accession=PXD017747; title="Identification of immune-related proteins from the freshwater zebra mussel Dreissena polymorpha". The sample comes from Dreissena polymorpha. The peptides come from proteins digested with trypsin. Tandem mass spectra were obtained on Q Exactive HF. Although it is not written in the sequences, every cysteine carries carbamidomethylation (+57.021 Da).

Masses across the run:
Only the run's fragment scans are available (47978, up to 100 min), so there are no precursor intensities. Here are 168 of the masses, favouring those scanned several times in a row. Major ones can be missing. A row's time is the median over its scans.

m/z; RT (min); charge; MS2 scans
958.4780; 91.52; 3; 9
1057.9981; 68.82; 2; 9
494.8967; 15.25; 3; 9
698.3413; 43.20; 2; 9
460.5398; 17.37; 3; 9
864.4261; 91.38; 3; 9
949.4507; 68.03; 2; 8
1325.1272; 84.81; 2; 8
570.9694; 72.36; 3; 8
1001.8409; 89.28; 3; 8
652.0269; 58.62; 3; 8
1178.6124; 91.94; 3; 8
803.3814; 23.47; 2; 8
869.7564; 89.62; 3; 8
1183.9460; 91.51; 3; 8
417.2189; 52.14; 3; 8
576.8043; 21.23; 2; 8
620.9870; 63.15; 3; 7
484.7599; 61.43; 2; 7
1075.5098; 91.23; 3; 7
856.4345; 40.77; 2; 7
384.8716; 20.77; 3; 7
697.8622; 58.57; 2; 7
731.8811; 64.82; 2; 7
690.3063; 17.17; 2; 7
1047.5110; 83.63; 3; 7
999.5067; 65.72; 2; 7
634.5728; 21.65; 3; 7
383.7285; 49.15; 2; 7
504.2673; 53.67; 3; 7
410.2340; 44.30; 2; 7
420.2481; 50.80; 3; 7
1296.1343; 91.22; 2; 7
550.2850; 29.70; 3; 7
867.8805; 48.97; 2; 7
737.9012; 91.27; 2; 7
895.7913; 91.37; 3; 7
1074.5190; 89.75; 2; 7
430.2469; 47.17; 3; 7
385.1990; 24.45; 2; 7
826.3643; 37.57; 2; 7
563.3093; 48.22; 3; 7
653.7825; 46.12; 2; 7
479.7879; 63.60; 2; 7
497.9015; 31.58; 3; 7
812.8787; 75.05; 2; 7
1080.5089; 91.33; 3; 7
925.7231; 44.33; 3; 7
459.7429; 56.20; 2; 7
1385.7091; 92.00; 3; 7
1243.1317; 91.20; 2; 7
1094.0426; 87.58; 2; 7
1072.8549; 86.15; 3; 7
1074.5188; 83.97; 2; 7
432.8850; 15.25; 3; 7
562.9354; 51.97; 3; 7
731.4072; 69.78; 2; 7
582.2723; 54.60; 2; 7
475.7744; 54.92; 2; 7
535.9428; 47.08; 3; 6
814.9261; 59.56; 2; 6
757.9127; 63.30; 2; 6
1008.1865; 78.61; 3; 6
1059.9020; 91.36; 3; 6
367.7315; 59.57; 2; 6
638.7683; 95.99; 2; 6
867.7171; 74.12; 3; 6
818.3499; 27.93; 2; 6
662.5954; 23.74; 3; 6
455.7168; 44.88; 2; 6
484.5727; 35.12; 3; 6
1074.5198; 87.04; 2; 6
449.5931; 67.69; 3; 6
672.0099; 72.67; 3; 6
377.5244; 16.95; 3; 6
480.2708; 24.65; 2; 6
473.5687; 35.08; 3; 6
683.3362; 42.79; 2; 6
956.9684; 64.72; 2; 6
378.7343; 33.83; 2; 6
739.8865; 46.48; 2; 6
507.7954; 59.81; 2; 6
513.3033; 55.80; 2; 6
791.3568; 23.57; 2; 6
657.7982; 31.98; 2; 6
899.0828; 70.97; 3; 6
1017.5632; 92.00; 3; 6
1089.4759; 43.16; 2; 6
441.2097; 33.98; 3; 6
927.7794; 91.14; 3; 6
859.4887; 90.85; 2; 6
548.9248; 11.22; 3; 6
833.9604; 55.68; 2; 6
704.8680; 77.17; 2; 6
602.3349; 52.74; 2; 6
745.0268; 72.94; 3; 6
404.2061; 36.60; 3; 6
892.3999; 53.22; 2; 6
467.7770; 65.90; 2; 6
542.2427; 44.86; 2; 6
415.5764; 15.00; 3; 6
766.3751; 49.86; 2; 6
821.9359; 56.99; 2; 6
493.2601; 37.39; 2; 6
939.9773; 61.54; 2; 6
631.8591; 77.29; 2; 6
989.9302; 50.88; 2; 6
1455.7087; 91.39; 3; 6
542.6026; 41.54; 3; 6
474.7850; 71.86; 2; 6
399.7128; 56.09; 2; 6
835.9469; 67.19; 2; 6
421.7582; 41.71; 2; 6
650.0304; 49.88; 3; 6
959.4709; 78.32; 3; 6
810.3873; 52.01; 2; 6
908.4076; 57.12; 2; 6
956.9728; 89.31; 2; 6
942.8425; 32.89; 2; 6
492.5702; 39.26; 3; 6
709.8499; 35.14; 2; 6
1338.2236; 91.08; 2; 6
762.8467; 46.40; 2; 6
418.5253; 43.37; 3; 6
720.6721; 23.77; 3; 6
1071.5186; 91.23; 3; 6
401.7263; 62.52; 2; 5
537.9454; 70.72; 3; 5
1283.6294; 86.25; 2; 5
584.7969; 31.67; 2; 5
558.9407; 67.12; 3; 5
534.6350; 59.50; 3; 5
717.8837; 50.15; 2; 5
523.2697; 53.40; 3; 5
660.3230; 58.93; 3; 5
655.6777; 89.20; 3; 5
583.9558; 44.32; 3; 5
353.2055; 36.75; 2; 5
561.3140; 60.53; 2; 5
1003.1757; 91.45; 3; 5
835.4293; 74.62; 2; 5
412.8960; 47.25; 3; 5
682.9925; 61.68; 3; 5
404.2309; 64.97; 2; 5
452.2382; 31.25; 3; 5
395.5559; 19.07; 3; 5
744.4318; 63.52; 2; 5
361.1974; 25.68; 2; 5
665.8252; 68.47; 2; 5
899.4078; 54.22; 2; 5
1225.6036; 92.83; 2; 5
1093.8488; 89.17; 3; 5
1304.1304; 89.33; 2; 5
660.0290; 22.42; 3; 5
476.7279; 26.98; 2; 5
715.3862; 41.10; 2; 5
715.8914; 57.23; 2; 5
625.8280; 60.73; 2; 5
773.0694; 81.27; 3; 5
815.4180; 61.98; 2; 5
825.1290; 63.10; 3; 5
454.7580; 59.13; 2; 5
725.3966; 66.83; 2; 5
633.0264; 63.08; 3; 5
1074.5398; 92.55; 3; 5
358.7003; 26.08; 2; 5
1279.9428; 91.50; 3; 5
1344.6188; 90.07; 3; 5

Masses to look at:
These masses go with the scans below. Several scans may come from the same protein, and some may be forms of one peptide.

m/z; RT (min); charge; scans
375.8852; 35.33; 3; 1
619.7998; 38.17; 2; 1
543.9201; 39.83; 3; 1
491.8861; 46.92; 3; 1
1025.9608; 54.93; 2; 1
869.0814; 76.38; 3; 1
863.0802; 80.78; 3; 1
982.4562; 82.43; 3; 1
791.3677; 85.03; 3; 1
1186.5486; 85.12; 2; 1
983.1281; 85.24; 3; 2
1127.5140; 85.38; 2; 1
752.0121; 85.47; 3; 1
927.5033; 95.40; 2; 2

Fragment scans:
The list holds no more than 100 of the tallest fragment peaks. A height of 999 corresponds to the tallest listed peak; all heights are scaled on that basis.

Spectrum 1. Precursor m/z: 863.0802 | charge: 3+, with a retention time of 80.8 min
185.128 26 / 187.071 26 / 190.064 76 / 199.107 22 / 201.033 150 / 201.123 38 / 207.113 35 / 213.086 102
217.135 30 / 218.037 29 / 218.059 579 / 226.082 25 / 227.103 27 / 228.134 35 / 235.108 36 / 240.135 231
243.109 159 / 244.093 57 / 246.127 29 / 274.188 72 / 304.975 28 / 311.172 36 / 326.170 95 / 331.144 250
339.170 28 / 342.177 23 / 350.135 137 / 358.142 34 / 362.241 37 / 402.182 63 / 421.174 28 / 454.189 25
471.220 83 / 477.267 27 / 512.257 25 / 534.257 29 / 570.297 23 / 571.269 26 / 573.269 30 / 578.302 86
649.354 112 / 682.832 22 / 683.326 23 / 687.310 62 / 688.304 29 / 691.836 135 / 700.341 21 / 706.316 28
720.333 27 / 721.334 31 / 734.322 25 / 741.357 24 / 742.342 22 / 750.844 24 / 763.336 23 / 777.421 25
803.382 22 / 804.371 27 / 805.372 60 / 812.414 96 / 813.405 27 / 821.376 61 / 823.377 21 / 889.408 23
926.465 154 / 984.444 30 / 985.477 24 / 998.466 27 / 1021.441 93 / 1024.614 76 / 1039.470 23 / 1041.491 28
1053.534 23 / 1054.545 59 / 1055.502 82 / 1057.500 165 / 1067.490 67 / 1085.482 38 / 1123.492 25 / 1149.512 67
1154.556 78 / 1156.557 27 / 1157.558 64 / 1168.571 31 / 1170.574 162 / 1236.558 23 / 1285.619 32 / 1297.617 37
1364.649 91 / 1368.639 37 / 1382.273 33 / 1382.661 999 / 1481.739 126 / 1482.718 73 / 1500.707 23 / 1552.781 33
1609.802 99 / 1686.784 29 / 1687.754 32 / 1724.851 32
Ranked matches:
  GCLASFDLNGAVPDLMNYATDKSK	secure, 99%
From: Uncharacterized protein (DPMN_186528, A0A9D4DNF8)
Fragment ions: 362.241 is y3, 477.267 is y4, 649.354 is y6, 812.414 is y7, 926.465 is y8, 1057.500 is y9, 1170.574 is y10, 1285.619 is y11, 1382.661 is y12, 691.836 is y12^2+, 1481.739 is y13, 1552.781 is y14, 1609.802 is y15, 218.059 is b2, 331.144 is b3, 402.182 is b4, 1364.649 is y12-H2O, 682.832 is y12-H2O^2+, 683.326 is y12-NH3^2+, 1041.491 is y19-NH3^2+, 190.064 is a2, 185.128 is internal-LA, 207.113 is internal-SF-CO, 213.086 is internal-PD, 228.134 is internal-LN, 235.108 is internal-SF, 243.109 is internal-NGA, 326.170 is internal-PDL, 342.177 is internal-NGAV, 350.135 is internal-SFD, 421.174 is internal-ASFD, 734.322 is internal-PDLMNY

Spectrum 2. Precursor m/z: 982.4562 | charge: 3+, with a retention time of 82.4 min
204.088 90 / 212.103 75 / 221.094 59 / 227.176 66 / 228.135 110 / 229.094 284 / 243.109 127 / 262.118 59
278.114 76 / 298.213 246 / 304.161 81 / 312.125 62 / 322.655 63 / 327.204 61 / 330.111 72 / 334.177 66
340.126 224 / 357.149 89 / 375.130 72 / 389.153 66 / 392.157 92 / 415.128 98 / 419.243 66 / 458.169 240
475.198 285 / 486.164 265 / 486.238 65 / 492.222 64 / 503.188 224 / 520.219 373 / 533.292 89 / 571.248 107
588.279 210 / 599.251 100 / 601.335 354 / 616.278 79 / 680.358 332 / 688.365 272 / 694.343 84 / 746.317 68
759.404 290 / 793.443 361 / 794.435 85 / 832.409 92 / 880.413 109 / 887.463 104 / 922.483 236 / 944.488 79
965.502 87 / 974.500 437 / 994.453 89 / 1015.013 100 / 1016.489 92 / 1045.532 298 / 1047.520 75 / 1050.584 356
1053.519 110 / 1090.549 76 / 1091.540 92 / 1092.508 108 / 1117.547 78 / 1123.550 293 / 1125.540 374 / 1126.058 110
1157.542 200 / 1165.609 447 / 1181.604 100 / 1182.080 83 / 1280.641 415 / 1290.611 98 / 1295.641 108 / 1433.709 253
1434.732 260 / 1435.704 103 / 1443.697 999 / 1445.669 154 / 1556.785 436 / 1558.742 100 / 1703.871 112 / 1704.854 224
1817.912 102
Ranked matches:
  GANNYIGYM[Oxidation]QNFIYDDKEIFNLMR	secure, 99%
From: Uncharacterized protein (DPMN_186528, A0A9D4DNF8)
Fragment ions: 419.243 is y3, 533.292 is y4, 680.358 is y5, 793.443 is y6, 922.483 is y7, 1050.584 is y8, 1165.609 is y9, 1280.641 is y10, 1443.697 is y11, 1556.785 is y12, 1703.871 is y13, 1817.912 is y14, 243.109 is b3, 357.149 is b4, 520.219 is b5, 340.126 is b4-NH3, 503.188 is b5-NH3, 616.278 is b6-NH3, 492.222 is a5, 334.177 is internal-YIG, 392.157 is internal-NNY

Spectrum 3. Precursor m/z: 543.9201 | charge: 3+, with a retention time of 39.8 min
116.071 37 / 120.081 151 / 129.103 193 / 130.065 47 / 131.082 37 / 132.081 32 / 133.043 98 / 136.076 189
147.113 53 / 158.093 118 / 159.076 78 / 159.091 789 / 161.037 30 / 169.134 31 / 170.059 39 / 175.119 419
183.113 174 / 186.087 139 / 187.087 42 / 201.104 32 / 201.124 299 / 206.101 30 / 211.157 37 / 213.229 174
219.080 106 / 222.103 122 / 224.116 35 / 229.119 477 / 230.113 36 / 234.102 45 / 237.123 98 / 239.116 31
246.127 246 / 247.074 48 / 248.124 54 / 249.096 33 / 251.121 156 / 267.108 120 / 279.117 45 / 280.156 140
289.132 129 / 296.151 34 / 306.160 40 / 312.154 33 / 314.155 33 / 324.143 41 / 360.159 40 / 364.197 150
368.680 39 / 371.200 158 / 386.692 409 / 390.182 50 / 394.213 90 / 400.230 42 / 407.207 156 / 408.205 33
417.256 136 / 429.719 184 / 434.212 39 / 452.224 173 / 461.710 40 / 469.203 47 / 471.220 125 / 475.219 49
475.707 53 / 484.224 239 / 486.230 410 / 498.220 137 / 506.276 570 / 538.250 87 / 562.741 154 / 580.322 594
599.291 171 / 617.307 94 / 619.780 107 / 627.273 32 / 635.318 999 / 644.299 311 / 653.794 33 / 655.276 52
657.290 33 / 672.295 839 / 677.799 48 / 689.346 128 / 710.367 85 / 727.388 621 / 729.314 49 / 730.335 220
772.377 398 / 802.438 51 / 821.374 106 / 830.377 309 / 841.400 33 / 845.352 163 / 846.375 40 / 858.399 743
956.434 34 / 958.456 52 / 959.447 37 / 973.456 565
Ranked matches:
  RVDDGEWHEVTMR	secure, 99%
From: Uncharacterized protein (DPMN_186528, A0A9D4DNF8)
Fragment ions: 175.119 is y1, 306.160 is y2, 407.207 is y3, 506.276 is y4, 635.318 is y5, 772.377 is y6, 386.692 is y6^2+, 958.456 is y7, 371.200 is b3, 486.230 is b4, 672.295 is b6, 498.220 is b8^2+, 562.741 is b9^2+, 158.093 is y1-NH3, 289.132 is y2-NH3, 390.182 is y3-NH3, 617.307 is y5-H2O, 471.220 is y7-NH3^2+, 120.081 is b2-NH3^2+, 469.203 is b4-NH3, 653.794 is b11-H2O^2+, 644.299 is a6, 538.250 is parent-NH3^3+, 183.113 is internal-VT-H2O, 201.124 is internal-VT, 229.119 is internal-EV, 249.096 is internal-HE-H2O, 267.108 is internal-HE, 296.151 is internal-WH-CO, 324.143 is internal-WH, 159.091 is imm W

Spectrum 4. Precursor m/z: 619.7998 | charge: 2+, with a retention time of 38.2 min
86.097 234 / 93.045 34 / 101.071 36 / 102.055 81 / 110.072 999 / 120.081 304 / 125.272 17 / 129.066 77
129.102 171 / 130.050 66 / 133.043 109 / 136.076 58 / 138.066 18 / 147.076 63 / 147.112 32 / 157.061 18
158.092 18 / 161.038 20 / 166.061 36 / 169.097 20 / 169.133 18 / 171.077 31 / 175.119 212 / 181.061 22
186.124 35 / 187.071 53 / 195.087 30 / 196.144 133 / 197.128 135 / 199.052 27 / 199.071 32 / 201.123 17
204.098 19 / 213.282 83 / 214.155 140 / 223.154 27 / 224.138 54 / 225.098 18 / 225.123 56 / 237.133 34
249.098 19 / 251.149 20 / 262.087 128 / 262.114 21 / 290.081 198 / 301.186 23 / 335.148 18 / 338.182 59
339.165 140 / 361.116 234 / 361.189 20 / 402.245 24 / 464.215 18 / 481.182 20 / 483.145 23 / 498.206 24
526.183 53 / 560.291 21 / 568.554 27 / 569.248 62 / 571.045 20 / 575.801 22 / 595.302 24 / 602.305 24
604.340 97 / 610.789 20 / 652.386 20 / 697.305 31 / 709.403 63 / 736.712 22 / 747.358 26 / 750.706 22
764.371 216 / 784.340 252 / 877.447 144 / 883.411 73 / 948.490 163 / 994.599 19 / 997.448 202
Ranked matches:
  QINVSQAYCR	secure, 99%
From: Uncharacterized protein (DPMN_186528, A0A9D4DNF8)
Fragment ions: 175.119 is y1, 335.148 is y2, 498.206 is y3, 569.248 is y4, 697.305 is y5, 784.340 is y6, 883.411 is y7, 997.448 is y8, 158.092 is y1-NH3, 481.182 is y3-NH3, 224.138 is b2-H2O, 225.123 is b2-NH3, 338.182 is b3-H2O, 339.165 is b3-NH3, 101.071 is a1, 214.155 is a2, 610.789 is parent-H2O^2+, 86.097 is imm L/I, 133.043 is imm C(cam), 136.076 is imm Y

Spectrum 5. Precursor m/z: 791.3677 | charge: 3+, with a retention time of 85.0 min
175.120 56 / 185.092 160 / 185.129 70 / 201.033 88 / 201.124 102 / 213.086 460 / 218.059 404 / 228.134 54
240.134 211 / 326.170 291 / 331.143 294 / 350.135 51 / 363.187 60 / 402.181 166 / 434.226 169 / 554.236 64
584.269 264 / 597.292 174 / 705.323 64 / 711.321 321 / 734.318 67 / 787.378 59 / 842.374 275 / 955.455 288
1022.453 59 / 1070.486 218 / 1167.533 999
Compared with scan 1, this peptide measures about 215.14 Da lighter. Recurring here: scan 1's b2, b3 and b4. Moved by the same mass: scan 1's y6 to 434.226 (y4 here), y8 to 711.321 (y6 here), y9 to 842.374 (y7 here), y10 to 955.455 (y8 here), y11 to 1070.486 (y9 here).
Ranked matches:
  GCLASFDLNGAVPDLMNYATDK	secure, 99%
From: Uncharacterized protein (DPMN_186528, A0A9D4DNF8)
Fragment ions: 363.187 is y3, 434.226 is y4, 597.292 is y5, 711.321 is y6, 842.374 is y7, 955.455 is y8, 1070.486 is y9, 1167.533 is y10, 584.269 is y10^2+, 218.059 is b2, 331.143 is b3, 402.181 is b4, 185.092 is internal-PD-CO, 185.129 is internal-LA, 213.086 is internal-PD, 228.134 is internal-LN, 326.170 is internal-PDL, 350.135 is internal-SFD, 734.318 is internal-PDLMNY

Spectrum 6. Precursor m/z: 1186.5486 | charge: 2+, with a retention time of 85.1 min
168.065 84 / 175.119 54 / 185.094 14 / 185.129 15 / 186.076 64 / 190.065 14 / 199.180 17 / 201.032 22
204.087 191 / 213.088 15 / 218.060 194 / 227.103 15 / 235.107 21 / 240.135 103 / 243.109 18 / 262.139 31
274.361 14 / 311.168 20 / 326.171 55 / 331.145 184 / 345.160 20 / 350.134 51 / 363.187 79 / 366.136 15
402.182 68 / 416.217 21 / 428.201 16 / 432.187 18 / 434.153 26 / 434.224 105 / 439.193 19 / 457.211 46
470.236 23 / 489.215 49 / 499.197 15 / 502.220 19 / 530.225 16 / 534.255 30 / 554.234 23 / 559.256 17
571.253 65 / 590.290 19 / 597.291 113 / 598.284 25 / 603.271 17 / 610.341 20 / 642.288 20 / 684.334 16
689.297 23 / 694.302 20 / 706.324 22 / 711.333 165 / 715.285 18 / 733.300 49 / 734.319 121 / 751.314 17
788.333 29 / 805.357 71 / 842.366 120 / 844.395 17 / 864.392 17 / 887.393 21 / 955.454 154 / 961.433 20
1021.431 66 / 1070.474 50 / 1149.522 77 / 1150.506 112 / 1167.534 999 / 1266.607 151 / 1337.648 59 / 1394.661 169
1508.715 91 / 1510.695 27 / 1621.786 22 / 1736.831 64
The same neutral mass as scan 5, at another charge and at about the same time. Shared peaks include scan 5's y3, y4, y5, y6, y7, y8, y9 and y10.
Ranked matches:
  GCLASFDLNGAVPDLMNYATDK	secure, 99%
From: Uncharacterized protein (DPMN_186528, A0A9D4DNF8)
Fragment ions: 262.139 is y2, 363.187 is y3, 434.224 is y4, 597.291 is y5, 711.333 is y6, 842.366 is y7, 955.454 is y8, 1070.474 is y9, 1167.534 is y10, 1266.607 is y11, 1337.648 is y12, 1394.661 is y13, 1508.715 is y14, 1621.786 is y15, 1736.831 is y16, 218.060 is b2, 331.145 is b3, 402.182 is b4, 489.215 is b5, 751.314 is b7, 864.392 is b8, 416.217 is y4-H2O, 694.302 is y6-NH3, 1149.522 is y10-H2O, 1150.506 is y10-NH3, 733.300 is b7-H2O, 190.065 is a2, 185.094 is internal-PD-CO, 185.129 is internal-LA, 213.088 is internal-PD, 235.107 is internal-SF, 243.109 is internal-NGA, 326.171 is internal-PDL, 345.160 is internal-CLA, 350.134 is internal-SFD, 457.211 is internal-PDLM, 571.253 is internal-PDLMN, 734.319 is internal-PDLMNY

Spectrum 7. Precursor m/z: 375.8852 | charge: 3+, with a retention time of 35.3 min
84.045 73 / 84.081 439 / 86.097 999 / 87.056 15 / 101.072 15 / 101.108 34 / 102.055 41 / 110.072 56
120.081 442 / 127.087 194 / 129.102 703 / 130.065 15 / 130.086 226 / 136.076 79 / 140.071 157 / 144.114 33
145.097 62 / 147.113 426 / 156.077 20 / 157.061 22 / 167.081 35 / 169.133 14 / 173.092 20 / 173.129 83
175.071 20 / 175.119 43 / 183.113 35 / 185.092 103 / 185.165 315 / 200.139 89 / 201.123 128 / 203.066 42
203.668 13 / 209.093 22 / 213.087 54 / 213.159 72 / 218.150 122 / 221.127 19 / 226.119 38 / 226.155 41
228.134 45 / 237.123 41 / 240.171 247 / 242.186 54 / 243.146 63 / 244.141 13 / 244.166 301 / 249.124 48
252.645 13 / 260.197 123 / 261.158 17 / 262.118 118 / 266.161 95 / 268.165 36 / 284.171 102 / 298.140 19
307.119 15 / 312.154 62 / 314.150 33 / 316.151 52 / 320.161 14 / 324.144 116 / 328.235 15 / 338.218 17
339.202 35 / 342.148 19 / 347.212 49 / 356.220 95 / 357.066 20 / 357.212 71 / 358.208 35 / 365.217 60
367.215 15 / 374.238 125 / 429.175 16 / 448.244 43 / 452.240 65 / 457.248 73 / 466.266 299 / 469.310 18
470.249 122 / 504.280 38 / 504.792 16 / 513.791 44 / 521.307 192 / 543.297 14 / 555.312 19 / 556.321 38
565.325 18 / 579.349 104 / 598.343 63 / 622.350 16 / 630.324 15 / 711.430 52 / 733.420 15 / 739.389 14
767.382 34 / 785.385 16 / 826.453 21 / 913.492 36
Ranked matches:
  VLSDLKWHK	secure, 99%
From: Uncharacterized protein (DPMN_186528, A0A9D4DNF8)
Fragment ions: 147.113 is y1, 284.171 is y2, 470.249 is y3, 598.343 is y4, 711.430 is y5, 356.220 is y5^2+, 826.453 is y6, 913.492 is y7, 457.248 is y7^2+, 513.791 is y8^2+, 213.159 is b2, 129.102 is y1-H2O, 130.086 is y1-NH3, 266.161 is y2-H2O, 452.240 is y3-H2O, 448.244 is y7-H2O^2+, 504.792 is y8-H2O^2+, 185.165 is a2, 298.140 is internal-LSD-H2O, 316.151 is internal-LSD, 357.212 is internal-DLK, 565.325 is internal-LKWH, 84.081 is imm K-NH3, 86.097 is imm L/I, 101.108 is imm K, 110.072 is imm H

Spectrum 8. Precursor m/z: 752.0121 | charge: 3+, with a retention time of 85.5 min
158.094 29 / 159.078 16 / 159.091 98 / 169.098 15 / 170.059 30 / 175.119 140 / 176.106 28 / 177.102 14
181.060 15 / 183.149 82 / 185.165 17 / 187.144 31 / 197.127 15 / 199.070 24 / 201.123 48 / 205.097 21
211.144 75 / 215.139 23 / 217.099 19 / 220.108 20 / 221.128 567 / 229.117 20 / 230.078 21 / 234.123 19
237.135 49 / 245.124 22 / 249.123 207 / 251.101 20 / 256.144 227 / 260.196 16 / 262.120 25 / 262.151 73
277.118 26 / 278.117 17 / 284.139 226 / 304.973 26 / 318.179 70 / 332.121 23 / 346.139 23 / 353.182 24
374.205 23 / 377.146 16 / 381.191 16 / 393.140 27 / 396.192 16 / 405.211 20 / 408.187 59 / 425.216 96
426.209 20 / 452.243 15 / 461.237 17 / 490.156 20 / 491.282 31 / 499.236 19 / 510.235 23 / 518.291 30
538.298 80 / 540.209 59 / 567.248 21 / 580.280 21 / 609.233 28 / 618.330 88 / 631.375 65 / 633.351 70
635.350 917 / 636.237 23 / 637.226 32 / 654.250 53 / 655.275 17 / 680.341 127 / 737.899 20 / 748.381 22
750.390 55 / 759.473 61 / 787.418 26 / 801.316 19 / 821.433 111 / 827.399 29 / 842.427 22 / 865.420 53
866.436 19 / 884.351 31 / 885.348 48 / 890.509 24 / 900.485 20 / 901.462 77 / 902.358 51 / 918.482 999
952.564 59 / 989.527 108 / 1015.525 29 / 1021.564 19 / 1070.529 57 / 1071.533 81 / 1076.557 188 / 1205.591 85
Ranked matches:
  TFFGGYDNFESAPWPLYSR	secure, 99%
From: Uncharacterized protein (DPMN_186528, A0A9D4DNF8)
Fragment ions: 175.119 is y1, 262.151 is y2, 425.216 is y3, 538.298 is y4, 635.350 is y5, 318.179 is y5^2+, 821.433 is y6, 918.482 is y7, 989.527 is y8, 1076.557 is y9, 1205.591 is y10, 249.123 is b2, 396.192 is b3, 510.235 is b5, 158.094 is y1-NH3, 245.124 is y2-NH3, 408.187 is y3-NH3, 618.330 is y5-NH3, 901.462 is y7-NH3, 884.351 is b8-H2O, 885.348 is b8-NH3, 221.128 is a2, 159.078 is internal-SA, 169.098 is internal-AP, 177.102 is internal-FG-CO, 183.149 is internal-PL-CO, 205.097 is internal-FG, 211.144 is internal-PL, 230.078 is internal-DN, 234.123 is internal-NF-CO, 251.101 is internal-YS, 256.144 is internal-PW-CO, 262.120 is internal-NF, 277.118 is internal-FE, 284.139 is internal-PW, 374.205 is internal-PLY, 377.146 is internal-DNF, 381.191 is internal-PWP, 393.140 is internal-YDN, 461.237 is internal-PLYS, 540.209 is internal-YDNF, 159.091 is imm W

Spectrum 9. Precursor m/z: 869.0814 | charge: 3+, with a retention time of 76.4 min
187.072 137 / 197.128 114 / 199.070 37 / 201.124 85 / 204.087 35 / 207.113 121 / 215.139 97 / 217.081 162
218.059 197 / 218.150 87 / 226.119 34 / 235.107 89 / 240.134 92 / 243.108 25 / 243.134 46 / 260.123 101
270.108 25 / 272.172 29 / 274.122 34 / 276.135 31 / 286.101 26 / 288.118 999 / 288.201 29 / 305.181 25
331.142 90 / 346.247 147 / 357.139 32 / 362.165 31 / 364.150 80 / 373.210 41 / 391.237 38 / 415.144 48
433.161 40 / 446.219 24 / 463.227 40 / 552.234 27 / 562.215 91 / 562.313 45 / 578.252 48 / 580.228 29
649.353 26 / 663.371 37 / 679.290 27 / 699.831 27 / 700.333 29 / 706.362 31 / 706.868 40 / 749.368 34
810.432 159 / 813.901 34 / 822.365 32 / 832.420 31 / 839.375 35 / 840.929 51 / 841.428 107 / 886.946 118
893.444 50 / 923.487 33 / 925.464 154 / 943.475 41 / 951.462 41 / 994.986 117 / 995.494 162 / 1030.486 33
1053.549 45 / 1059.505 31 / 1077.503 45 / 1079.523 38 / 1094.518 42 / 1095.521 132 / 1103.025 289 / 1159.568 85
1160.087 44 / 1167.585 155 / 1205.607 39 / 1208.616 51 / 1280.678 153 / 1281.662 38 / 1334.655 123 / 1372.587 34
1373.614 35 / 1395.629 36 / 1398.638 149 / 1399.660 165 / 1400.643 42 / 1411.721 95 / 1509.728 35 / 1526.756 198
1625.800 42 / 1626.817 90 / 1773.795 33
Ranked matches:
  GCLASFDLNGAVPDLM[Oxidation]NYATDKSK picked at isotope +2	favoured, 70%
From: Uncharacterized protein (DPMN_186528, A0A9D4DNF8), if the peptide is right
Fragment ions: 649.353 is y6, 699.831 is y12^2+, 749.368 is y13^2+, 1625.800 is y15, 218.059 is b2, 331.142 is b3, 1334.655 is y12-CH4SO, 1773.795 is b17-H2O, 700.333 is y12^2+ isotope, 1626.817 is y15 isotope

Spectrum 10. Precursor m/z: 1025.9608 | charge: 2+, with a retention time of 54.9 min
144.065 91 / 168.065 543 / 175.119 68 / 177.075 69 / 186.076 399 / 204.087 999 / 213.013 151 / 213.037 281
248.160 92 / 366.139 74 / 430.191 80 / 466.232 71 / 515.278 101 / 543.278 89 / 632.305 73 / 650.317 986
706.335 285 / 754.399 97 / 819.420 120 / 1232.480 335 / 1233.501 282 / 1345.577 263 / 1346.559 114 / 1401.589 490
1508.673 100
Ranked matches:
  KGDELYLGYCSDPSSMTK	probable, 90%
From: Uncharacterized protein (DPMN_186528, A0A9D4DNF8)
Fragment ions: 248.160 is y2, 466.232 is y4, 650.317 is y6, 1232.480 is y11, 1345.577 is y12, 430.191 is b4, 543.278 is b5, 706.335 is b6, 819.420 is b7, 1401.589 is b12, 632.305 is y6-H2O, 515.278 is a5

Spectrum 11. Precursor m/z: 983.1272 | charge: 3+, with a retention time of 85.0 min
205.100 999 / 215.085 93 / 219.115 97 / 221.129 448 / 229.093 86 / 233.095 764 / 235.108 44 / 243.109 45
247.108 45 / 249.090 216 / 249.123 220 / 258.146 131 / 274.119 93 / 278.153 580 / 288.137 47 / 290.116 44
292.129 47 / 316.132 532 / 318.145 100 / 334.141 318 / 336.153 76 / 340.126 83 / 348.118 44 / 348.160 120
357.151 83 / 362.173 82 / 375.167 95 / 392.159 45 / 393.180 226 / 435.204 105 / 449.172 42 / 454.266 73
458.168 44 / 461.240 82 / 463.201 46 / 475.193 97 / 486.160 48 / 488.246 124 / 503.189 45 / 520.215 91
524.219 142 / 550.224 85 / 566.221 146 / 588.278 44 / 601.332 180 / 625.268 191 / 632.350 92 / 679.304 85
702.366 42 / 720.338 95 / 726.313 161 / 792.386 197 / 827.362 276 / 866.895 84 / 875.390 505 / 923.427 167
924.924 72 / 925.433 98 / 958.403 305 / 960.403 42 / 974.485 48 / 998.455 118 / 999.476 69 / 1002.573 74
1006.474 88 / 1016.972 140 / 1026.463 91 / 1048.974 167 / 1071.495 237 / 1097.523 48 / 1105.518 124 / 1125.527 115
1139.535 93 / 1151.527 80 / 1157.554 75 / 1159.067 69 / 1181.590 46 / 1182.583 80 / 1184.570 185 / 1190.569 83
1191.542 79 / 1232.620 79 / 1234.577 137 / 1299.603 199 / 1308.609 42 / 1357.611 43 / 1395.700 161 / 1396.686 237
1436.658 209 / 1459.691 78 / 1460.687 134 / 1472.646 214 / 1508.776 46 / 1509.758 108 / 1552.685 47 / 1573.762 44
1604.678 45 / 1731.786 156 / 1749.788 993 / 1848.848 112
Ranked matches:
  GANNYIGYMQNFIYDDKEIFNLM[Oxidation]R picked at isotope +2	uncertain, 45%
  GANNYIGYMQNFIYDDKEIFN[Deamidated]LM[Oxidation]R picked at isotope +1	outside chance, 25%
From: Uncharacterized protein (DPMN_186528, A0A9D4DNF8), if the peptide is right
Fragment ions for the leading candidate: 1181.590 is y9, 1459.691 is y11, 243.109 is b3, 357.151 is b4, 520.215 is b5, 632.350 is y5-CH4SO, 1002.573 is y8-CH4SO, 1232.620 is y10-CH4SO, 1395.700 is y11-CH4SO, 1508.776 is y12-CH4SO, 340.126 is b4-NH3, 503.189 is b5-NH3, 1460.687 is y11 isotope

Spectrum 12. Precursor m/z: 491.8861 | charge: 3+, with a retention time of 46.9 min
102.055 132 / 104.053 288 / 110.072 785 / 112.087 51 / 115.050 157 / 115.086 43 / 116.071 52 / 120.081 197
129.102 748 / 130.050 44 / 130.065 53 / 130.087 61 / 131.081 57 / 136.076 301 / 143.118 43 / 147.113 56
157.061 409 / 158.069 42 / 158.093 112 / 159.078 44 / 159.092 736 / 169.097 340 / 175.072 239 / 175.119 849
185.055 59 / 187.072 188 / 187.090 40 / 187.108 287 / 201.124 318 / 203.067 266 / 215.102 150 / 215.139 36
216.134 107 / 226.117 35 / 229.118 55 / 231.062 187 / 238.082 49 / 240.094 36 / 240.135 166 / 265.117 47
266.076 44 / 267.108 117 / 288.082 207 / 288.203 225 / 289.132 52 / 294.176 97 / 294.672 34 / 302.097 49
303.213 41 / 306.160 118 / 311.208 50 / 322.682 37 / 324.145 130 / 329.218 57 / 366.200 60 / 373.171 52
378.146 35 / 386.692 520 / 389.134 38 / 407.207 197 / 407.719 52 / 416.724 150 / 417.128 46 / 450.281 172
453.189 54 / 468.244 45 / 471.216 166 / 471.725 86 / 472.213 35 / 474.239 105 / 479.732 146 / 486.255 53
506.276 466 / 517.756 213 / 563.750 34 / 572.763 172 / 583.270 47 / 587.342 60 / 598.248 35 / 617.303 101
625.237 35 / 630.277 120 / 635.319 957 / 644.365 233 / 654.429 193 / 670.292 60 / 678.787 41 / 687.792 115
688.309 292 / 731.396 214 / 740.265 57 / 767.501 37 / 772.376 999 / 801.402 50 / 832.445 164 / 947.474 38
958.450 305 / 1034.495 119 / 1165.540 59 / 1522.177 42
Against scan 3, this peptide measures about 156.10 Da lighter. Recurring here: that scan's y1, y2, y3, y4, y5, y6, y6^2+ and y7. Moved by the same mass: scan 3's b3 to 215.102 (b2 here).
Ranked matches:
  VDDGEWHEVTMR	secure, 99%
From: Uncharacterized protein (DPMN_186528, A0A9D4DNF8)
Fragment ions: 175.119 is y1, 306.160 is y2, 407.207 is y3, 506.276 is y4, 635.319 is y5, 772.376 is y6, 386.692 is y6^2+, 958.450 is y7, 479.732 is y7^2+, 572.763 is y9^2+, 630.277 is y10^2+, 687.792 is y11^2+, 215.102 is b2, 158.093 is y1-NH3, 289.132 is y2-NH3, 617.303 is y5-H2O, 471.216 is y7-NH3^2+, 678.787 is y11-H2O^2+, 187.108 is a2, 159.078 is internal-GE-CO, 187.072 is internal-GE, 201.124 is internal-VT, 203.067 is internal-DD-CO, 229.118 is internal-EV, 231.062 is internal-DD, 267.108 is internal-HE, 288.082 is internal-DDG, 302.097 is internal-DGE, 324.145 is internal-WH, 417.128 is internal-DDGE, 453.189 is internal-EWH, 102.055 is imm E, 104.053 is imm M, 110.072 is imm H, 112.087 is imm R-NH3, 159.092 is imm W

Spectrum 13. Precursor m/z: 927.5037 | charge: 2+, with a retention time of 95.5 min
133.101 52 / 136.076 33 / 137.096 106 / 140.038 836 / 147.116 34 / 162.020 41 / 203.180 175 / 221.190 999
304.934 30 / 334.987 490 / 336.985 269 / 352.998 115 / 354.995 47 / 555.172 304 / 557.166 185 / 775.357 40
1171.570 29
Ranked matches: no reliable match

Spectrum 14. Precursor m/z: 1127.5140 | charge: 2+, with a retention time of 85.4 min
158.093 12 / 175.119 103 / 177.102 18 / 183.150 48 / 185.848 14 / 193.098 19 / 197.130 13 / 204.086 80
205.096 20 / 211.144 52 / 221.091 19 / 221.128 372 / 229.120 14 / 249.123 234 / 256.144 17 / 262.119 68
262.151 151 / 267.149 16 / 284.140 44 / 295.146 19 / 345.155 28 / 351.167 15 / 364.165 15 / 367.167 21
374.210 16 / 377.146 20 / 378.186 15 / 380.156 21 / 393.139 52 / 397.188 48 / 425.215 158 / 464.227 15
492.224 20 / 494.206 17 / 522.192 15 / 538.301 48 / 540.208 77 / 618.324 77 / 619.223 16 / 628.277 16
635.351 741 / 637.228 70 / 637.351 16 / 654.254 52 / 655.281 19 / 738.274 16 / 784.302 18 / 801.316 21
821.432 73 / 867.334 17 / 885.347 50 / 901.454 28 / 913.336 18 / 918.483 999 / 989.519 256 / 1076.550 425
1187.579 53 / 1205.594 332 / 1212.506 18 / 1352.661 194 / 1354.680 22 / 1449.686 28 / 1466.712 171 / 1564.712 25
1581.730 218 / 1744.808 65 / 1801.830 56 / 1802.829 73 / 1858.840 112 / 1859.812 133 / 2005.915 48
The same neutral mass as scan 8, in a different charge state and at about the same time. Shared peaks include scan 8's y3, y4, y5, y6, y7, y8, y9 and y10.
Ranked matches:
  TFFGGYDNFESAPWPLYSR	secure, 99%
From: Uncharacterized protein (DPMN_186528, A0A9D4DNF8)
Fragment ions: 175.119 is y1, 262.151 is y2, 425.215 is y3, 538.301 is y4, 635.351 is y5, 821.432 is y6, 918.483 is y7, 989.519 is y8, 1076.550 is y9, 1205.594 is y10, 1352.661 is y11, 1466.712 is y12, 1581.730 is y13, 1744.808 is y14, 1801.830 is y15, 1858.840 is y16, 2005.915 is y17, 249.123 is b2, 158.093 is y1-NH3, 618.324 is y5-NH3, 901.454 is y7-NH3, 1187.579 is y10-H2O, 1449.686 is y12-NH3, 1564.712 is y13-NH3, 378.186 is b3-H2O, 492.224 is b5-H2O, 655.281 is b6-H2O, 885.347 is b8-NH3, 221.128 is a2, 177.102 is internal-FG-CO, 183.150 is internal-PL-CO, 193.098 is internal-GY-CO, 205.096 is internal-FG, 211.144 is internal-PL, 221.091 is internal-GY, 256.144 is internal-PW-CO, 262.119 is internal-NF, 267.149 is internal-FF-CO, 284.140 is internal-PW, 295.146 is internal-FF, 374.210 is internal-PLY, 377.146 is internal-DNF, 393.139 is internal-YDN, 540.208 is internal-YDNF, 1802.829 is y15 isotope

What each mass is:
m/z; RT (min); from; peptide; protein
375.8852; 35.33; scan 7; VLSDLKWHK; Uncharacterized protein (A0A9D4DNF8)
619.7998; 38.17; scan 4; QINVSQAYCR; Uncharacterized protein (A0A9D4DNF8)
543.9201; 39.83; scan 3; RVDDGEWHEVTMR; Uncharacterized protein (A0A9D4DNF8)
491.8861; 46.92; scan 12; VDDGEWHEVTMR; Uncharacterized protein (A0A9D4DNF8)
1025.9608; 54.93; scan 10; KGDELYLGYCSDPSSMTK; Uncharacterized protein (A0A9D4DNF8)
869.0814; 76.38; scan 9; GCLASFDLNGAVPDLM[Oxidation]NYATDKSK picked at isotope +2 (uncertain); Uncharacterized protein (A0A9D4DNF8), if the peptide is right
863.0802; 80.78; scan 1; GCLASFDLNGAVPDLMNYATDKSK; Uncharacterized protein (A0A9D4DNF8)
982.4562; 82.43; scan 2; GANNYIGYM[Oxidation]QNFIYDDKEIFNLMR; Uncharacterized protein (A0A9D4DNF8)
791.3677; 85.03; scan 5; GCLASFDLNGAVPDLMNYATDK; Uncharacterized protein (A0A9D4DNF8)
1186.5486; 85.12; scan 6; GCLASFDLNGAVPDLMNYATDK; Uncharacterized protein (A0A9D4DNF8)
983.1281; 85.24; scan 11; GANNYIGYMQNFIYDDKEIFNLM[Oxidation]R picked at isotope +2 (only a guess); Uncharacterized protein (A0A9D4DNF8), if the peptide is right
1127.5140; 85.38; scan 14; TFFGGYDNFESAPWPLYSR; Uncharacterized protein (A0A9D4DNF8)
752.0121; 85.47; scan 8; TFFGGYDNFESAPWPLYSR; Uncharacterized protein (A0A9D4DNF8)
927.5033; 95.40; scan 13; not assigned; -

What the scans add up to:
- Scans 1, 2, 3, 4, 5, 6, 7, 8, 10, 12 and 14: 9 peptides of Uncharacterized protein (DPMN_186528, A0A9D4DNF8). These scans cover residues 125-133, 331-343, 377-395, 607-630, 797-820, 936-945 and 981-998 of its 1010 residues. Scans 9 and 11 may belong here too.